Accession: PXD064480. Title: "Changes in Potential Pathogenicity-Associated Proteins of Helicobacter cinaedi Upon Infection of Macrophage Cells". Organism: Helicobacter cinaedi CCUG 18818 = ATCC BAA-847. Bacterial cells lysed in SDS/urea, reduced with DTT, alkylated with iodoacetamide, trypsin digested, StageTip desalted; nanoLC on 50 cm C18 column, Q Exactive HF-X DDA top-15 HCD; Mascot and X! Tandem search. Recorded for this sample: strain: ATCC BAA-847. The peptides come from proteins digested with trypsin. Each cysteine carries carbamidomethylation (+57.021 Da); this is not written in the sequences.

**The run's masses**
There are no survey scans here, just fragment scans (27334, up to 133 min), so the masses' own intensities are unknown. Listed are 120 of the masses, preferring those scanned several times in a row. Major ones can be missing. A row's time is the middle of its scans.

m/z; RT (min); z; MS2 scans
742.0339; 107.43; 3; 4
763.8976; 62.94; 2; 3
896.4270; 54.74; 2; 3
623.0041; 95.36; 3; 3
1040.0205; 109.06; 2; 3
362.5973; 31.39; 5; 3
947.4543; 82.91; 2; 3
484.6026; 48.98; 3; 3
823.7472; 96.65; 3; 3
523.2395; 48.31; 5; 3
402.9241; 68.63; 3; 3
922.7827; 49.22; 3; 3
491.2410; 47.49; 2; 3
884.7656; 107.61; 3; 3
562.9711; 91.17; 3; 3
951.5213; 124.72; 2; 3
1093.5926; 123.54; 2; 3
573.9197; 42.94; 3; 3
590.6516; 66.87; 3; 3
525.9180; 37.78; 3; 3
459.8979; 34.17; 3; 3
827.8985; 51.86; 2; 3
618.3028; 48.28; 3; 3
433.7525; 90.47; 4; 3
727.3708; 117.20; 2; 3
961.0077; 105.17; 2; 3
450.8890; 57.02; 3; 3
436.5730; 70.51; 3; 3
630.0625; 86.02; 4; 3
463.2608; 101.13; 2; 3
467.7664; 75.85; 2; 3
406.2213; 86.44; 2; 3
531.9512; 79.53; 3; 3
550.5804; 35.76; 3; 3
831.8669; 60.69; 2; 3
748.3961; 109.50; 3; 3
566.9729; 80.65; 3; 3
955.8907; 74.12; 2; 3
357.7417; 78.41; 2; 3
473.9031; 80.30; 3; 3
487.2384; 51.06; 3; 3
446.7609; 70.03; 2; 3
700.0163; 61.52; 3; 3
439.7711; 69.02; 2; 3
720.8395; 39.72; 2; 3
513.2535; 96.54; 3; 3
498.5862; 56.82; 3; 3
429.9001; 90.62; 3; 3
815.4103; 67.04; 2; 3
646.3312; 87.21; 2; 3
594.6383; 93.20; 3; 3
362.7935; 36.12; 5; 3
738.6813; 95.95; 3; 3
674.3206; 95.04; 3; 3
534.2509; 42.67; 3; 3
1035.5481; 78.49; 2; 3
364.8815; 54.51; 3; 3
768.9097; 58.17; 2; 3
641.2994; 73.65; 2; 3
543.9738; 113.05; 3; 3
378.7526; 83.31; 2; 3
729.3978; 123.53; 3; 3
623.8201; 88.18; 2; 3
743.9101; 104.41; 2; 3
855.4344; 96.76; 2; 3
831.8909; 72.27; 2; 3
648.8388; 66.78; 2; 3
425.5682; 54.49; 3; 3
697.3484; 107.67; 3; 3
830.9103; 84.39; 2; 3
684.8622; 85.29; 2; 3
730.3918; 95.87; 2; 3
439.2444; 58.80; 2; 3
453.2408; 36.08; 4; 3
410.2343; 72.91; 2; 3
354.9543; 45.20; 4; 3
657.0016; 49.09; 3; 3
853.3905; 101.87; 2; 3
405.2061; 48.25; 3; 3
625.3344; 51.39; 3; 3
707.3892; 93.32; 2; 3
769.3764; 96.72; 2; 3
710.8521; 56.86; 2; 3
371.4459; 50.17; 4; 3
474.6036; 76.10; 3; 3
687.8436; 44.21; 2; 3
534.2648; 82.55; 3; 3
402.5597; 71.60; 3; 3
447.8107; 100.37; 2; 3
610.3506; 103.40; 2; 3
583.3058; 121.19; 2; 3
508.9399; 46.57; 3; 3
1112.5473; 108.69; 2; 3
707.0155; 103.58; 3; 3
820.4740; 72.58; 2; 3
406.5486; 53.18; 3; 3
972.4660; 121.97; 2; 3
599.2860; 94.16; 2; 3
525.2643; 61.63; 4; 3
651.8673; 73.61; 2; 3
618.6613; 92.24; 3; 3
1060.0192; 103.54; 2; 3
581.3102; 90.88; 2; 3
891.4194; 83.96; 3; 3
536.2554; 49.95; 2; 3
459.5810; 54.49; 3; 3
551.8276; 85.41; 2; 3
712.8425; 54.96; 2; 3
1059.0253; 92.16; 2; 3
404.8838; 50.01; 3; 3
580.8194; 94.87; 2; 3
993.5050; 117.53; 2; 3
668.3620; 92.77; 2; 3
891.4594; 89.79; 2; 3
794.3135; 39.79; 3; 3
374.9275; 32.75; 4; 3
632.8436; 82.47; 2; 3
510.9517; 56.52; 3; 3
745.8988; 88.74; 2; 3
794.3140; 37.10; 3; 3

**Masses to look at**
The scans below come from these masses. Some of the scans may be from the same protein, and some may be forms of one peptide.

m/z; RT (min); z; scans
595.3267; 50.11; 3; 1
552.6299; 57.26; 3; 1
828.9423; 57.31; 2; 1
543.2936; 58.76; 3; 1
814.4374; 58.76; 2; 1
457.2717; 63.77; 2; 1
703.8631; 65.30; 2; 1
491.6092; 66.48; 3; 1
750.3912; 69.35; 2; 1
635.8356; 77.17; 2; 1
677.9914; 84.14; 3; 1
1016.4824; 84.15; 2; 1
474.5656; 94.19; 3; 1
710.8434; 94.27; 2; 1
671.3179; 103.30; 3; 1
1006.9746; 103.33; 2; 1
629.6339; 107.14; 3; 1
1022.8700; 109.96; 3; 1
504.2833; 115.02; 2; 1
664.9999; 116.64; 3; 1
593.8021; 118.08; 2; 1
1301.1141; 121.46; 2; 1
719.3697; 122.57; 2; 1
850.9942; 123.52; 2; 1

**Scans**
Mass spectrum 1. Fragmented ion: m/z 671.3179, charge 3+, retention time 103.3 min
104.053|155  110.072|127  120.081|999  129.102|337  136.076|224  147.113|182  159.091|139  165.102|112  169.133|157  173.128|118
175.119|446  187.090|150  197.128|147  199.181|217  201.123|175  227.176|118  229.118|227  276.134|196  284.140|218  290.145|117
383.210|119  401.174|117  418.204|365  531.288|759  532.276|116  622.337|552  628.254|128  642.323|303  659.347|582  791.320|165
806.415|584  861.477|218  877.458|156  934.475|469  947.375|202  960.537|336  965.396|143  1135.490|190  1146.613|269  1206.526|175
Annotated peaks:
* 175.119 = y1 +R
* 290.145 = y2 +D
* 418.204 = y3 +Q
* 531.288 = y4 +L
* 659.347 = y5 +Q
* 806.415 = y6 +F
* 877.458 = y7 +A
* 934.475 = y8 +G
* 628.254 = b5
* 791.320 = b6 +Y
* 1135.490 = b10
* 1206.526 = b11 +A
* 401.174 = y3-NH3
* 642.323 = y5-NH3
* 947.375 = b8-H2O
* 173.128 = internal SL-CO
* 201.123 = internal SL
* 229.118 = internal LD
* 276.134 = internal FQ
* 104.053 = imm(M)
* 110.072 = imm(H)
* 120.081 = imm(F)
* 136.076 = imm(Y)
Shortlist:
- MMLDHYSSLGAFQLQDR, 99%
Source protein: Ankyrin repeat protein (HCBAA847_0199, A0AAI8QG95)

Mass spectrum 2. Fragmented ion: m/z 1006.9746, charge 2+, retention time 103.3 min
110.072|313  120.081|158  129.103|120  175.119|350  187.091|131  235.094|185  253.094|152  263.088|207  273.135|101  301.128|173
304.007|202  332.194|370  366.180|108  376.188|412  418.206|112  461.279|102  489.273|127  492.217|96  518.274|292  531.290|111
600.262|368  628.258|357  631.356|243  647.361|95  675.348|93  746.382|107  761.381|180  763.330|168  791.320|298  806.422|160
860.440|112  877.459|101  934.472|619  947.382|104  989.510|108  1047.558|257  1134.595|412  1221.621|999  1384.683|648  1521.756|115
Annotated peaks:
* 175.119 = y1 +R
* 418.206 = y3 +QD
* 531.290 = y4 +L
* 806.422 = y6 +FQ
* 877.459 = y7 +A
* 934.472 = y8 +G
* 1047.558 = y9 +L
* 1134.595 = y10 +S
* 1221.621 = y11 +S
* 1384.683 = y12 +Y
* 1521.756 = y13 +H
* 761.381 = y13++
* 263.088 = b2 +MM
* 628.258 = b5 +LDH
* 791.320 = b6 +Y
* 947.382 = b8-H2O
* 235.094 = a2
* 600.262 = a5
* 763.330 = a6
* 253.094 = internal DH
* 273.135 = internal HY-CO
* 301.128 = internal HY
* 110.072 = imm(H)
* 120.081 = imm(F)
Shortlist:
- MMLDHYSSLGAFQLQDR isolated at M+1, 99%
Source protein: Ankyrin repeat protein (HCBAA847_0199, A0AAI8QG95)

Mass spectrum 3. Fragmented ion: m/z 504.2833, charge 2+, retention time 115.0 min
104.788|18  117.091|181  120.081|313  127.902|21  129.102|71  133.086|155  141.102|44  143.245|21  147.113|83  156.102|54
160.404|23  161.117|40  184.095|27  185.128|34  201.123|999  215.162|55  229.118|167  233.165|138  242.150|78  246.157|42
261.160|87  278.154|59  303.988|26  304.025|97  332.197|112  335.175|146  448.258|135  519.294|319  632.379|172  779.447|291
Annotated peaks:
* 147.113 = y1 +K
* 278.154 = y2 +M
* 335.175 = y3 +G
* 448.258 = y4 +L
* 519.294 = y5 +A
* 632.379 = y6 +I
* 779.447 = y7 +F
* 229.118 = b2 +DI
* 129.102 = y1-H2O
* 201.123 = a2
* 185.128 = internal IA
* 233.165 = internal IF-CO
* 242.150 = internal ALG
* 261.160 = internal IF
* 332.197 = internal FIA
* 120.081 = imm(F)
Shortlist:
- DIFIALGMK, 99%
Source protein: prephenate dehydrogenase (tyrA, A0AAI8MH53)

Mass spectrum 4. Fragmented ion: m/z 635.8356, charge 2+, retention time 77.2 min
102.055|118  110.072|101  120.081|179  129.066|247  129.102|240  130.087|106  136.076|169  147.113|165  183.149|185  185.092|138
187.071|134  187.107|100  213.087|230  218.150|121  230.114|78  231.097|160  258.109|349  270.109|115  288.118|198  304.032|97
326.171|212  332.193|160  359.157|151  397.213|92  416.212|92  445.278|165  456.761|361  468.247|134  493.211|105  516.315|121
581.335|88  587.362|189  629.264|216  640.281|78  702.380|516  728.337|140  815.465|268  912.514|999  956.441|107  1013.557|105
Annotated peaks:
* 147.113 = y1 +K
* 218.150 = y2 +A
* 332.193 = y3 +N
* 445.278 = y4 +L
* 516.315 = y5 +A
* 702.380 = y7 +DA
* 815.465 = y8 +L
* 912.514 = y9 +P
* 456.761 = y9++
* 1013.557 = y10 +T
* 129.066 = b2 +AG
* 258.109 = b3 +E
* 359.157 = b4 +T
* 129.102 = y1-H2O
* 130.087 = y1-NH3
* 230.114 = a3
* 187.071 = internal GE
* 213.087 = internal ET-H2O
* 231.097 = internal ET
* 270.109 = internal GET-H2O
* 288.118 = internal GET
* 326.171 = internal PLD
* 468.247 = internal PLDAA
* 102.055 = imm(E)
Shortlist:
- AGETPLDAALNAK, 99%
Source protein: Ankyrin repeat protein (HCBAA847_0199, A0AAI8QG95)

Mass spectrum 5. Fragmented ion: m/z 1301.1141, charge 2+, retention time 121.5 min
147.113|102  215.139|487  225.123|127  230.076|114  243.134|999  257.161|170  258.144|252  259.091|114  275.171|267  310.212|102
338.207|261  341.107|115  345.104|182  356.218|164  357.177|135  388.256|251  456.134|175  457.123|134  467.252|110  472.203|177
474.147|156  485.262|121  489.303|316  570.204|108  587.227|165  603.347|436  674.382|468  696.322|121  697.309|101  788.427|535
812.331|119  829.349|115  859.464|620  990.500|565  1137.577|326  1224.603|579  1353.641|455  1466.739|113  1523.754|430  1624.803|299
Annotated peaks:
* 147.113 = y1 +K
* 275.171 = y2 +Q
* 388.256 = y3 +L
* 489.303 = y4 +T
* 603.347 = y5 +N
* 674.382 = y6 +A
* 788.427 = y7 +N
* 859.464 = y8 +A
* 990.500 = y9 +M
* 1137.577 = y10 +F
* 1224.603 = y11 +S
* 1353.641 = y12 +E
* 1466.739 = y13 +L
* 1523.754 = y14 +G
* 1624.803 = y15 +T
* 243.134 = b2 +EL
* 356.218 = b3 +L
* 485.262 = b4 +E
* 257.161 = y2-H2O
* 258.144 = y2-NH3
* 225.123 = b2-H2O
* 338.207 = b3-H2O
* 467.252 = b4-H2O
* 696.322 = b6-H2O
* 697.309 = b6-NH3
* 812.331 = b7-NH3
* 215.139 = a2
* 230.076 = internal ND
* 345.104 = internal NDD
* 357.177 = internal LEN
* 472.203 = internal LEND
* 474.147 = internal ENDD
Shortlist:
- ELLENDDFTGLESFMANANTLQK isolated at M+1, 99%
Source protein: prephenate dehydrogenase (tyrA, A0AAI8MH53)

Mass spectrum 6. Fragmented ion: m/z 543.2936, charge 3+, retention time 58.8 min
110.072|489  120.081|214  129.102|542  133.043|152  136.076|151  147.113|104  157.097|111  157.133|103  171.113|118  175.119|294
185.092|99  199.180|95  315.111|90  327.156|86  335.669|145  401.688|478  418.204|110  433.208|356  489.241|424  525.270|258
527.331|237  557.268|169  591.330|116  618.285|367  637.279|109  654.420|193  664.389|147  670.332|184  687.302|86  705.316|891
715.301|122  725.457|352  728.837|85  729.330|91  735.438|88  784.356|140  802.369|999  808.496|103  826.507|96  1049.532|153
Annotated peaks:
* 175.119 = y1 +R
* 418.204 = y3 +NE
* 489.241 = y4 +A
* 618.285 = y5 +E
* 705.316 = y6 +S
* 802.369 = y7 +P
* 401.688 = y7++
* 654.420 = b6
* 725.457 = b7 +A
* 826.507 = b8 +T
* 687.302 = y6-H2O
* 784.356 = y7-H2O
* 808.496 = b8-H2O
* 157.097 = internal PS-CO
* 171.113 = internal LG
* 185.092 = internal PS
Shortlist:
- KLIELGATPSEANER, 99%
Source protein: Ankyrin repeat protein (HCBAA847_0199, A0AAI8QG95)

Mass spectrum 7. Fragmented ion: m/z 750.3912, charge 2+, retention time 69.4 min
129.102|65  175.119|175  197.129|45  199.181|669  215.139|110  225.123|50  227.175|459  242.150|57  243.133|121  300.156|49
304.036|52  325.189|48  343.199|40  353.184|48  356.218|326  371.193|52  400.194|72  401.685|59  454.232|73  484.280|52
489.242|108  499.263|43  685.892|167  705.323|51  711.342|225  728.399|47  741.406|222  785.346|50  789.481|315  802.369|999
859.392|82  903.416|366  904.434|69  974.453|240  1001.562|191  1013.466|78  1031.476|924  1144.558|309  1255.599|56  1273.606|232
Relative to scan 6, the neutral mass is about 128.09 Da lighter. Shared peaks include scan 6's y1, y4, y6, y7 and y7++.
Annotated peaks:
* 175.119 = y1 +R
* 489.242 = y4 +ANE
* 705.323 = y6 +SE
* 802.369 = y7 +P
* 401.685 = y7++
* 903.416 = y8 +T
* 974.453 = y9 +A
* 1031.476 = y10 +G
* 1144.558 = y11 +L
* 1273.606 = y12 +E
* 227.175 = b2 +LI
* 356.218 = b3 +E
* 400.194 = y3-H2O
* 785.346 = y7-NH3
* 1013.466 = y10-H2O
* 1255.599 = y12-H2O
* 199.181 = a2
* 215.139 = internal IE-CO
* 225.123 = internal IE-H2O
* 242.150 = internal LGA
* 243.133 = internal IE
* 300.156 = internal ELG
* 343.199 = internal LGAT
* 371.193 = internal ELGA
Shortlist:
- LIELGATPSEANER, 99%
Source protein: Ankyrin repeat protein (HCBAA847_0199, A0AAI8QG95)

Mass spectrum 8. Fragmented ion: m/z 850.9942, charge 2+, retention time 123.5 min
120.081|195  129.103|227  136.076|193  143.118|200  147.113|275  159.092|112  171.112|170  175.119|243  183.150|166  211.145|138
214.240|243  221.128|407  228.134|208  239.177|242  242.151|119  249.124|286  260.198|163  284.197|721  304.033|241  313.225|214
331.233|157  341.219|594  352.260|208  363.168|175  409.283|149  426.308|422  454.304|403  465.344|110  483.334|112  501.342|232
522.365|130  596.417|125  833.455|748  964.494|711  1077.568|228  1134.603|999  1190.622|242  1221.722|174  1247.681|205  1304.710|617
Annotated peaks:
* 147.113 = y1 +K
* 260.198 = y2 +L
* 331.233 = y3 +A
* 501.342 = y5 +GL
* 833.455 = y9
* 964.494 = y10 +M
* 1077.568 = y11 +L
* 1134.603 = y12 +G
* 1247.681 = y13 +L
* 1304.710 = y14 +G
* 171.112 = b2 +IG
* 284.197 = b3 +I
* 454.304 = b5 +IG
* 129.103 = y1-H2O
* 313.225 = y3-H2O
* 426.308 = y4-H2O
* 143.118 = a2
* 228.134 = internal GLG
* 242.151 = internal GLA
* 341.219 = internal GIIG
Shortlist:
- IGIIGLGLMGGSMGLALK, 99%
Source protein: prephenate dehydrogenase (tyrA, A0AAI8MH53)

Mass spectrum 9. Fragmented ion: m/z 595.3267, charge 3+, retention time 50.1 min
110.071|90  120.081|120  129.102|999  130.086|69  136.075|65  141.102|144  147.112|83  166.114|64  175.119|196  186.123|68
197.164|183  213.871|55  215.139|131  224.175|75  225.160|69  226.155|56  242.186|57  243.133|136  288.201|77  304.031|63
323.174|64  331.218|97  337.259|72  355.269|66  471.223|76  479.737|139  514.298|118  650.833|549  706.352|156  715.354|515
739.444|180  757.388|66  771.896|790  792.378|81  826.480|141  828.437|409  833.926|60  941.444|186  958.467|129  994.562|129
Relative to scan 6, the neutral mass is about 156.10 Da heavier. The peaks in common include scan 6's y1. Shifted by that mass, divided by the ion's charge: scan 6's y7 to 958.467 (y8 here), y7++ to 479.737 (y8++ here).
Annotated peaks:
* 175.119 = y1 +R
* 331.218 = y2 +R
* 166.114 = y2++
* 323.174 = y5++ +ANE
* 958.467 = y8 +PSE
* 479.737 = y8++
* 650.833 = y12++
* 715.354 = y13++ +E
* 771.896 = y14++ +I
* 828.437 = y15++ +L
* 242.186 = b2 +KL
* 355.269 = b3 +I
* 941.444 = y8-NH3
* 471.223 = y8-NH3++
* 706.352 = y13-H2O++
* 224.175 = b2-H2O
* 225.160 = b2-NH3
* 337.259 = b3-H2O
* 215.139 = internal IE-CO
* 243.133 = internal IE
Shortlist:
- KLIELGATPSEANERR, 99%
Source protein: Ankyrin repeat protein (HCBAA847_0199, A0AAI8QG95)

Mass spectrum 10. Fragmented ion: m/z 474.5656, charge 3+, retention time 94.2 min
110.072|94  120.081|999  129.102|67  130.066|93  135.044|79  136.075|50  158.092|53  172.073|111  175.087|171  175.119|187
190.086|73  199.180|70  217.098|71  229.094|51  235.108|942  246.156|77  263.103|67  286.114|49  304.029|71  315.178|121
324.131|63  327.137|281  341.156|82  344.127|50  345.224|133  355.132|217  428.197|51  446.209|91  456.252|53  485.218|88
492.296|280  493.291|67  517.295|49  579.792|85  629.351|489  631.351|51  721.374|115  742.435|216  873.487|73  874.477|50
Annotated peaks:
* 175.119 = y1 +R
* 246.156 = y2 +A
* 345.224 = y3 +V
* 492.296 = y4 +F
* 629.351 = y5 +H
* 315.178 = y5++
* 742.435 = y6 +L
* 873.487 = y7 +M
* 579.792 = y11++
* 263.103 = b2 +DF
* 158.092 = y1-NH3
* 235.108 = a2
* 172.073 = internal GN
* 229.094 = internal GGN
* 286.114 = internal GGGN
* 110.072 = imm(H)
* 120.081 = imm(F)
Shortlist:
- DFGGGNMLHFVAR isolated at M+1, 99%
Source protein: Ankyrin repeat protein (HCBAA847_0199, A0AAI8QG95)

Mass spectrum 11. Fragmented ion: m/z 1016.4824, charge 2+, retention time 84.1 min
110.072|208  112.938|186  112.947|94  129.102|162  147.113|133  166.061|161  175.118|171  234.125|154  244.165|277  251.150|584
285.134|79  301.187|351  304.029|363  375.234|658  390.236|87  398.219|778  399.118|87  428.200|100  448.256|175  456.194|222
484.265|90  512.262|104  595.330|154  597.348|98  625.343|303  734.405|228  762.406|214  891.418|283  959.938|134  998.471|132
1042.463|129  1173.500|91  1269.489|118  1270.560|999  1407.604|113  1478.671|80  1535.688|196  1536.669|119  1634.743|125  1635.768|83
Annotated peaks:
* 147.113 = y1 +K
* 244.165 = y2 +P
* 301.187 = y3 +G
* 448.256 = y4 +F
* 595.330 = y5 +F
* 1042.463 = y9
* 1173.500 = y10 +M
* 1270.560 = y11 +P
* 1407.604 = y12 +H
* 1478.671 = y13 +A
* 1535.688 = y14 +G
* 1634.743 = y15 +V
* 891.418 = y16++ +F
* 959.938 = y17++ +H
* 251.150 = b2 +IH
* 398.219 = b3 +F
* 625.343 = b6 +VGA
* 762.406 = b7 +H
* 129.102 = y1-H2O
* 597.348 = a6
* 734.405 = a7
* 285.134 = internal HF
* 110.072 = imm(H)
Shortlist:
- IHFVGAHPMCGTEFFGPK, 99%
Source protein: prephenate dehydrogenase (tyrA, A0AAI8MH53)

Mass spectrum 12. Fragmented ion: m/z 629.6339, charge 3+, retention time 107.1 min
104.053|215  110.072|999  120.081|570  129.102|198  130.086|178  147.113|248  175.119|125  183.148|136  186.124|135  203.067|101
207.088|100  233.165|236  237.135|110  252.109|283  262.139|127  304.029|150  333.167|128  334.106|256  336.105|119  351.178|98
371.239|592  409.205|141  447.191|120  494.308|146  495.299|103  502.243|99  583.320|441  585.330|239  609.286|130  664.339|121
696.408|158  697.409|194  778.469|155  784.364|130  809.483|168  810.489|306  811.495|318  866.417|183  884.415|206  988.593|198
Annotated peaks:
* 147.113 = y1 +K
* 262.139 = y2 +D
* 409.205 = y3 +F
* 609.286 = y5 +AE
* 884.415 = y7 +FQ
* 252.109 = b2 +HN
* 351.178 = b3 +V
* 664.339 = b6 +LEA
* 866.417 = b8 +MA
* 502.243 = b9++ +H
* 129.102 = y1-H2O
* 130.086 = y1-NH3
* 333.167 = b3-H2O
* 104.053 = imm(M)
* 110.072 = imm(H)
* 120.081 = imm(F)
Shortlist:
- HNVLEAMAHFQAEFDK, 99%
Source protein: prephenate dehydrogenase (tyrA, A0AAI8MH53)
Likely also present: SDMILIPDPVR, charge 2, m/z 628.34; its peaks: y1 175.119, b2 203.067, b3 334.106, y3 371.239, b4 447.191, y5 583.320, y6 696.408, y7 809.483

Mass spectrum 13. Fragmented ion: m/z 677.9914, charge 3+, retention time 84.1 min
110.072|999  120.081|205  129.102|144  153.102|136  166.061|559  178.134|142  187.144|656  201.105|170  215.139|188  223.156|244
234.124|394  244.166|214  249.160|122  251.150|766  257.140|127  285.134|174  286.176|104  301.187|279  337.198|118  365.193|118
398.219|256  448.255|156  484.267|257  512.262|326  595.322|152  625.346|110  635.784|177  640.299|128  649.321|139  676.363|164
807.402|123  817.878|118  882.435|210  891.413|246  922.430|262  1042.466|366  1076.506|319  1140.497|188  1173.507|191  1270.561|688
Same neutral mass as scan 11, in a different charge state and at about the same time. Shared peaks include scan 11's y2, y3, y4, y5, y9, y10, y11 and y16++.
Annotated peaks:
* 244.166 = y2 +PK
* 301.187 = y3 +G
* 448.255 = y4 +F
* 595.322 = y5 +F
* 882.435 = y8 +GTE
* 1042.466 = y9 +C
* 1173.507 = y10 +M
* 1270.561 = y11 +P
* 635.784 = y11++
* 817.878 = y15++
* 891.413 = y16++ +F
* 640.299 = y17+++ +H
* 251.150 = b2 +IH
* 398.219 = b3 +F
* 625.346 = b6 +VGA
* 129.102 = y1-H2O
* 807.402 = y7-H2O
* 223.156 = a2
* 257.140 = internal HF-CO
* 285.134 = internal HF
* 365.193 = internal VGAH
* 110.072 = imm(H)
* 120.081 = imm(F)
Shortlist:
- IHFVGAHPMCGTEFFGPK, 99%
Source protein: prephenate dehydrogenase (tyrA, A0AAI8MH53)

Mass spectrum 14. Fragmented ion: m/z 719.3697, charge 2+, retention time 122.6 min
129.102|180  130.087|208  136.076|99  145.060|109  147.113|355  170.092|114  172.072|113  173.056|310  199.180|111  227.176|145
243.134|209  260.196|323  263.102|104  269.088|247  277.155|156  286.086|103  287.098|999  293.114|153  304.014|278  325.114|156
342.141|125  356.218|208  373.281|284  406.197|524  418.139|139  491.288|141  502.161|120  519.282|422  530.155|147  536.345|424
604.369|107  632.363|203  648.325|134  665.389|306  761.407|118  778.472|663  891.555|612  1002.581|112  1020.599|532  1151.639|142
Annotated peaks:
* 147.113 = y1 +K
* 260.196 = y2 +I
* 373.281 = y3 +L
* 536.345 = y4 +Y
* 665.389 = y5 +E
* 778.472 = y6 +L
* 891.555 = y7 +L
* 1020.599 = y8 +E
* 1151.639 = y9 +M
* 173.056 = b2 +DG
* 287.098 = b3 +N
* 418.139 = b4 +M
* 129.102 = y1-H2O
* 130.087 = y1-NH3
* 1002.581 = y8-H2O
* 269.088 = b3-H2O
* 530.155 = b5-NH3
* 145.060 = a2
* 172.072 = internal GN
* 199.180 = internal LL-CO
* 227.176 = internal LL
* 243.134 = internal EL
* 277.155 = internal YL
* 293.114 = internal EY
* 356.218 = internal ELL
* 406.197 = internal LEY
* 519.282 = internal LLEY
* 136.076 = imm(Y)
Shortlist:
- DGNMELLEYLIK, 99%
Source protein: Ankyrin repeat protein (HCBAA847_0199, A0AAI8QG95)

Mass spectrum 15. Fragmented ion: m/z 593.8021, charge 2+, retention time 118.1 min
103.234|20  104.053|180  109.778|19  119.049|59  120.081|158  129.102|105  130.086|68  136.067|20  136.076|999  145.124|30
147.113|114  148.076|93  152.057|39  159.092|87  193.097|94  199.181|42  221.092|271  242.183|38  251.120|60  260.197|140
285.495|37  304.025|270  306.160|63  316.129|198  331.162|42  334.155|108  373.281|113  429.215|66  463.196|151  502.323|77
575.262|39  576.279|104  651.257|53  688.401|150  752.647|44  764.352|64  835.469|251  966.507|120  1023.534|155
Annotated peaks:
* 147.113 = y1 +K
* 260.197 = y2 +L
* 373.281 = y3 +I
* 502.323 = y4 +E
* 688.401 = y5 +W
* 835.469 = y6 +F
* 966.507 = y7 +M
* 1023.534 = y8 +G
* 221.092 = b2 +YG
* 129.102 = y1-H2O
* 130.086 = y1-NH3
* 193.097 = a2
* 306.160 = internal FW-CO
* 316.129 = internal WE
* 334.155 = internal FW
* 429.215 = internal WEI
* 463.196 = internal FWE
* 576.279 = internal FWEI
* 104.053 = imm(M)
* 120.081 = imm(F)
* 136.076 = imm(Y)
* 159.092 = imm(W)
Shortlist:
- YGMFWEILK, 99%
Source protein: Ankyrin repeat protein (HCBAA847_0199, A0AAI8QG95)

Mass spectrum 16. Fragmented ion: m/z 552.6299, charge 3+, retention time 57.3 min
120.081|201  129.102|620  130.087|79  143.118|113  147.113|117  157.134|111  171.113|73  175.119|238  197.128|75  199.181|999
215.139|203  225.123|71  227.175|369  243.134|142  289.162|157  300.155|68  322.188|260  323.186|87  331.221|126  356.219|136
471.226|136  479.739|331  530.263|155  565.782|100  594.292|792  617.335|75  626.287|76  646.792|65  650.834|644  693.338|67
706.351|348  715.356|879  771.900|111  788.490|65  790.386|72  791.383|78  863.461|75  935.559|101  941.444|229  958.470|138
Against scan 9, the neutral mass is about 128.09 Da lighter. Shared peaks include that scan's y1, y2, y8, y8++, y12++, y13++ and y14++. Shifted by that mass: that scan's b3 to 227.175 (b2 here).
Annotated peaks:
* 175.119 = y1 +R
* 331.221 = y2 +R
* 958.470 = y8
* 479.739 = y8++
* 530.263 = y9++ +T
* 565.782 = y10++ +A
* 594.292 = y11++ +G
* 650.834 = y12++ +L
* 715.356 = y13++ +E
* 771.900 = y14++ +I
* 227.175 = b2 +LI
* 356.219 = b3 +E
* 941.444 = y8-NH3
* 471.226 = y8-NH3++
* 706.351 = y13-H2O++
* 199.181 = a2
* 143.118 = internal LG-CO
* 171.113 = internal LG
* 215.139 = internal IE-CO
* 225.123 = internal IE-H2O
* 243.134 = internal IE
* 300.155 = internal ELG
Shortlist:
- LIELGATPSEANERR, 99%
Source protein: Ankyrin repeat protein (HCBAA847_0199, A0AAI8QG95)

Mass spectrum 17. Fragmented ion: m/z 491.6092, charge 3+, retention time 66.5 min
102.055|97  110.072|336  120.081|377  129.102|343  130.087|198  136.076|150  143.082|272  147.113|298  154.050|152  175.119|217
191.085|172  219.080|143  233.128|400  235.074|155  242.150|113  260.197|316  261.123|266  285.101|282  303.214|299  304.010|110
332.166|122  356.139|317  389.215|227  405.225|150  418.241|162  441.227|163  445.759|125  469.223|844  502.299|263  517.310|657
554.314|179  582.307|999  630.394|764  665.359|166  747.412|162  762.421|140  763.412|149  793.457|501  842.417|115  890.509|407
Annotated peaks: no assignments
Shortlist: no reliable match

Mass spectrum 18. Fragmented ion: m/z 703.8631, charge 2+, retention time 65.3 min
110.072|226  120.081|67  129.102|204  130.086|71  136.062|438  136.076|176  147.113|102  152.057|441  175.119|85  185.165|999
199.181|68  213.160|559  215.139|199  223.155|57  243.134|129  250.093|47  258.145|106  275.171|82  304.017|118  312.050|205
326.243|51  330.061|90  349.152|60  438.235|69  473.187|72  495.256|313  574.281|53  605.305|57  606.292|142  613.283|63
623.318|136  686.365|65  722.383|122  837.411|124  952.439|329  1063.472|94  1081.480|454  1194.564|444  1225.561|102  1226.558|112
Annotated peaks:
* 147.113 = y1 +K
* 275.171 = y2 +Q
* 438.235 = y3 +Y
* 495.256 = y4 +G
* 623.318 = y5 +Q
* 722.383 = y6 +V
* 837.411 = y7 +D
* 952.439 = y8 +D
* 1081.480 = y9 +E
* 1194.564 = y10 +I
* 213.160 = b2 +VI
* 326.243 = b3 +I
* 129.102 = y1-H2O
* 130.086 = y1-NH3
* 258.145 = y2-NH3
* 606.292 = y5-NH3
* 1063.472 = y9-H2O
* 185.165 = a2
* 215.139 = internal IE-CO
* 243.134 = internal IE
* 349.152 = internal QGY
* 473.187 = internal IEDD
* 136.076 = imm(Y)
Shortlist:
- VIIEDDVQGYQK, 99%
Source protein: Ankyrin repeat protein (HCBAA847_0199, A0AAI8QG95)

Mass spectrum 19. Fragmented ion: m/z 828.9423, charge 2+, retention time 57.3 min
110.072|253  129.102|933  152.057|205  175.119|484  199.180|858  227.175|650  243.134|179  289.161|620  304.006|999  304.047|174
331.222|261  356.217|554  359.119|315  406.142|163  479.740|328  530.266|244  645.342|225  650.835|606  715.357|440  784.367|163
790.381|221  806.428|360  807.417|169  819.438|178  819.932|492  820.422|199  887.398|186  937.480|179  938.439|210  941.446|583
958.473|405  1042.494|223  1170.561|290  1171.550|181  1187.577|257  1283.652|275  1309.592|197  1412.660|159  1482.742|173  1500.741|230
Annotated peaks:
* 175.119 = y1 +R
* 331.222 = y2 +R
* 645.342 = y5 +ANE
* 958.473 = y8 +PSE
* 479.740 = y8++
* 530.266 = y9++ +T
* 1187.577 = y11 +GA
* 650.835 = y12++ +L
* 715.357 = y13++ +E
* 227.175 = b2 +LI
* 356.217 = b3 +E
* 941.446 = y8-NH3
* 1042.494 = y9-NH3
* 1170.561 = y11-NH3
* 199.180 = a2
* 819.438 = precursor-H2O++
* 819.932 = precursor-NH3++
* 243.134 = internal IE
Shortlist:
- LIELGATPSEANERR isolated at M+1, 99%
Source protein: Ankyrin repeat protein (HCBAA847_0199, A0AAI8QG95)

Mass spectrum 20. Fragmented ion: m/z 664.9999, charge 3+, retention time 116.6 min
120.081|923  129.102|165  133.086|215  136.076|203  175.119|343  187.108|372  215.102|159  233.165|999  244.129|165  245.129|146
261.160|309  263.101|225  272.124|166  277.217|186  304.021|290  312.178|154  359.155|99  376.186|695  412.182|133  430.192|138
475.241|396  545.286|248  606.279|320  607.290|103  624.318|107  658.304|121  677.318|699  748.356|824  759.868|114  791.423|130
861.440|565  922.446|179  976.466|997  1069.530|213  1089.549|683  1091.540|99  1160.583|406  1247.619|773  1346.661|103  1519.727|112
Annotated peaks:
* 175.119 = y1 +R
* 312.178 = y2 +H
* 475.241 = y3 +Y
* 606.279 = y4 +M
* 677.318 = y5 +A
* 748.356 = y6 +A
* 861.440 = y7 +L
* 976.466 = y8 +D
* 1089.549 = y9 +L
* 1160.583 = y10 +A
* 1247.619 = y11 +S
* 624.318 = y11++
* 759.868 = y14++ +N(+0.98)GV
* 261.160 = b2 +IF
* 376.186 = b3 +D
* 233.165 = a2
* 187.108 = internal VS
* 215.102 = internal DV
* 244.129 = internal GVS
* 263.101 = internal FD
* 272.124 = internal VN(+0.98)G
* 359.155 = internal N(+0.98)GVS
* 120.081 = imm(F)
* 136.076 = imm(Y)
Shortlist:
- IFDVN(+0.98)GVSALDLAAMYHR, 95%
Source protein: Ankyrin repeat protein (HCBAA847_0199, A0AAI8QG95)

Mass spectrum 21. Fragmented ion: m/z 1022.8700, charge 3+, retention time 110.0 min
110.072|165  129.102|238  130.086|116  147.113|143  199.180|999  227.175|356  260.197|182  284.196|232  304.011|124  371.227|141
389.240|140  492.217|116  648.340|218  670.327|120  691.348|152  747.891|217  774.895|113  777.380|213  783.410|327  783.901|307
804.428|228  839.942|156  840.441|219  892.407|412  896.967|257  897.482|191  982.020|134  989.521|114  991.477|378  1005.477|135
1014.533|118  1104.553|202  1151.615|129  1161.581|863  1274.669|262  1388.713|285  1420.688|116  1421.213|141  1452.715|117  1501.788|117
Annotated peaks:
* 147.113 = y1 +K
* 260.197 = y2 +L
* 389.240 = y3 +E
* 648.340 = y5 +CV
* 777.380 = y6 +E
* 892.407 = y7 +D
* 991.477 = y8 +V
* 1104.553 = y9 +L
* 1161.581 = y10 +G
* 1274.669 = y11 +L
* 1388.713 = y12 +N
* 1501.788 = y13 +L
* 227.175 = b2 +II
* 284.196 = b3 +G
* 804.428 = b7
* 1151.615 = b10 +PLH
* 747.891 = b13++ +SQQ
* 783.410 = b14++ +A
* 839.942 = b15++ +L
* 896.967 = b16++ +N
* 982.020 = b18++ +LG
* 129.102 = y1-H2O
* 130.086 = y1-NH3
* 371.227 = y3-H2O
* 774.895 = b14-NH3++
* 199.180 = a2
* 691.348 = internal PLHSQQ
* 110.072 = imm(H)
* 840.441 = b15++ 13C
Shortlist:
- IIGYDKNPLHSQQALNLGLVDECVELK, 99%
Source protein: prephenate dehydrogenase (tyrA, A0AAI8MH53)

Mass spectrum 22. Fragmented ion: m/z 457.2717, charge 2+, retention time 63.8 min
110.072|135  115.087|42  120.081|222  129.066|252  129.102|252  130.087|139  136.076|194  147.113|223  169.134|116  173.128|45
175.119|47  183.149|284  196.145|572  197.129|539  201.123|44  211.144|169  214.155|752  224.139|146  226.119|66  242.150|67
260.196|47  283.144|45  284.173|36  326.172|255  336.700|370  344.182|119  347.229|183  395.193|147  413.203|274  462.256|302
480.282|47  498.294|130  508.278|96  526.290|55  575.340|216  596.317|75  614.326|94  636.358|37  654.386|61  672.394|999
Annotated peaks:
* 147.113 = y1 +K
* 260.196 = y2 +L
* 347.229 = y3 +S
* 462.256 = y4 +D
* 575.340 = y5 +I
* 672.394 = y6 +P
* 336.700 = y6++
* 242.150 = b2 +QI
* 129.102 = y1-H2O
* 130.087 = y1-NH3
* 654.386 = y6-H2O
* 224.139 = b2-H2O
* 214.155 = a2
* 173.128 = internal SL-CO
* 183.149 = internal IP-CO
* 201.123 = internal SL
* 211.144 = internal IP
* 326.172 = internal PID
* 413.203 = internal PIDS
* 526.290 = internal PIDSL
Shortlist:
- QIPIDSLK, 99%
Source protein: Ankyrin repeat protein (HCBAA847_0199, A0AAI8QG95)

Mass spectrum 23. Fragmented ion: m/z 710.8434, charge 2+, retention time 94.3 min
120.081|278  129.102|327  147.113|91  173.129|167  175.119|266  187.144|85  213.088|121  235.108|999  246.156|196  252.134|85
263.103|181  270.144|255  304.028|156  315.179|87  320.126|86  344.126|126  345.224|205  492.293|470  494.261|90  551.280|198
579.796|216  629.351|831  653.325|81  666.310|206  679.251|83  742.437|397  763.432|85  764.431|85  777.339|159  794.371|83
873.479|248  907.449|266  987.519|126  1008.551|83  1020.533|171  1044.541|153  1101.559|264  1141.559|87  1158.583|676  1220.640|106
Annotated peaks:
* 175.119 = y1 +R
* 246.156 = y2 +A
* 345.224 = y3 +V
* 492.293 = y4 +F
* 629.351 = y5 +H
* 742.437 = y6 +L
* 873.479 = y7 +M
* 987.519 = y8 +N
* 494.261 = y8++
* 1044.541 = y9 +G
* 1101.559 = y10 +G
* 551.280 = y10++
* 1158.583 = y11 +G
* 579.796 = y11++
* 653.325 = y12++ +F
* 263.103 = b2 +DF
* 320.126 = b3 +G
* 679.251 = b7
* 1141.559 = y11-NH3
* 235.108 = a2
* 120.081 = imm(F)
Shortlist:
- DFGGGNMLHFVAR, 99%
Source protein: Ankyrin repeat protein (HCBAA847_0199, A0AAI8QG95)

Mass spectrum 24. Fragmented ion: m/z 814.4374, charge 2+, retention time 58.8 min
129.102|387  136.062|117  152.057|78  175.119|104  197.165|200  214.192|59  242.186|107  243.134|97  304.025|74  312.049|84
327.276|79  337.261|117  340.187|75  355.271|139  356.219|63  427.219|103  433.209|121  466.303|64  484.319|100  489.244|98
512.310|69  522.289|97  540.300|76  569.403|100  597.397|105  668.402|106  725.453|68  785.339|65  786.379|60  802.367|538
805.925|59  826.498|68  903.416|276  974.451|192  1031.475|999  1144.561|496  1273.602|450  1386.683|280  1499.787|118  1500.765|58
Same neutral mass as scan 6, at another charge and at about the same time. Recurring here: scan 6's b7, b8, y1, y4 and y7.
Annotated peaks:
* 175.119 = y1 +R
* 489.244 = y4 +ANE
* 802.367 = y7 +PSE
* 903.416 = y8 +T
* 974.451 = y9 +A
* 1031.475 = y10 +G
* 1144.561 = y11 +L
* 1273.602 = y12 +E
* 1386.683 = y13 +I
* 1499.787 = y14 +L
* 242.186 = b2 +KL
* 355.271 = b3 +I
* 484.319 = b4 +E
* 597.397 = b5 +L
* 725.453 = b7 +GA
* 826.498 = b8 +T
* 785.339 = y7-NH3
* 337.261 = b3-H2O
* 466.303 = b4-H2O
* 214.192 = a2
* 327.276 = a3
* 569.403 = a5
* 805.925 = precursor-NH3++
* 243.134 = internal IE
* 356.219 = internal LIE
Shortlist:
- KLIELGATPSEANER, 99%
Source protein: Ankyrin repeat protein (HCBAA847_0199, A0AAI8QG95)

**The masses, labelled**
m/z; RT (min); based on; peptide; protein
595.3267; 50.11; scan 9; KLIELGATPSEANERR; Ankyrin repeat protein (A0AAI8QG95)
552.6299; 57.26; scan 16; LIELGATPSEANERR; Ankyrin repeat protein (A0AAI8QG95)
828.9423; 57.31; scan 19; LIELGATPSEANERR isolated at M+1; Ankyrin repeat protein (A0AAI8QG95)
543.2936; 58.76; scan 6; KLIELGATPSEANER; Ankyrin repeat protein (A0AAI8QG95)
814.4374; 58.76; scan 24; KLIELGATPSEANER; Ankyrin repeat protein (A0AAI8QG95)
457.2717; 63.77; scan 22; QIPIDSLK; Ankyrin repeat protein (A0AAI8QG95)
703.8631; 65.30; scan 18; VIIEDDVQGYQK; Ankyrin repeat protein (A0AAI8QG95)
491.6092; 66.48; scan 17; unassigned; -
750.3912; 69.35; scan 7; LIELGATPSEANER; Ankyrin repeat protein (A0AAI8QG95)
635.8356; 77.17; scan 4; AGETPLDAALNAK; Ankyrin repeat protein (A0AAI8QG95)
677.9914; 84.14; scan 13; IHFVGAHPMCGTEFFGPK; tyrA
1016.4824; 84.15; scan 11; IHFVGAHPMCGTEFFGPK; tyrA
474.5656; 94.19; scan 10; DFGGGNMLHFVAR isolated at M+1; Ankyrin repeat protein (A0AAI8QG95)
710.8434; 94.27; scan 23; DFGGGNMLHFVAR; Ankyrin repeat protein (A0AAI8QG95)
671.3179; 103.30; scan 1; MMLDHYSSLGAFQLQDR; Ankyrin repeat protein (A0AAI8QG95)
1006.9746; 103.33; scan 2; MMLDHYSSLGAFQLQDR isolated at M+1; Ankyrin repeat protein (A0AAI8QG95)
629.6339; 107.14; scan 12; HNVLEAMAHFQAEFDK; tyrA
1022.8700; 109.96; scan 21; IIGYDKNPLHSQQALNLGLVDECVELK; tyrA
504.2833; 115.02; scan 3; DIFIALGMK; tyrA
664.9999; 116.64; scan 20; IFDVN(+0.98)GVSALDLAAMYHR; Ankyrin repeat protein (A0AAI8QG95)
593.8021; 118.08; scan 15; YGMFWEILK; Ankyrin repeat protein (A0AAI8QG95)
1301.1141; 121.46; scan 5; ELLENDDFTGLESFMANANTLQK isolated at M+1; tyrA
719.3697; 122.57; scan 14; DGNMELLEYLIK; Ankyrin repeat protein (A0AAI8QG95)
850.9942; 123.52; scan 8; IGIIGLGLMGGSMGLALK; tyrA

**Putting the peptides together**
- Scans 1, 2, 4, 6, 7, 9, 10, 14, 15, 16, 18, 19, 20, 22, 23 and 24: 12 peptides of Ankyrin repeat protein (HCBAA847_0199, A0AAI8QG95). These scans cover residues 78-89, 152-195, 233-257, 260-280 and 293-308 of its 317 residues.
- Scans 3, 5, 8, 11, 12, 13 and 21: 6 peptides of prephenate dehydrogenase (tyrA, A0AAI8MH53). These scans cover residues 3-20, 33-59, 114-131, 161-169, 240-255 and 258-280 of its 282 residues.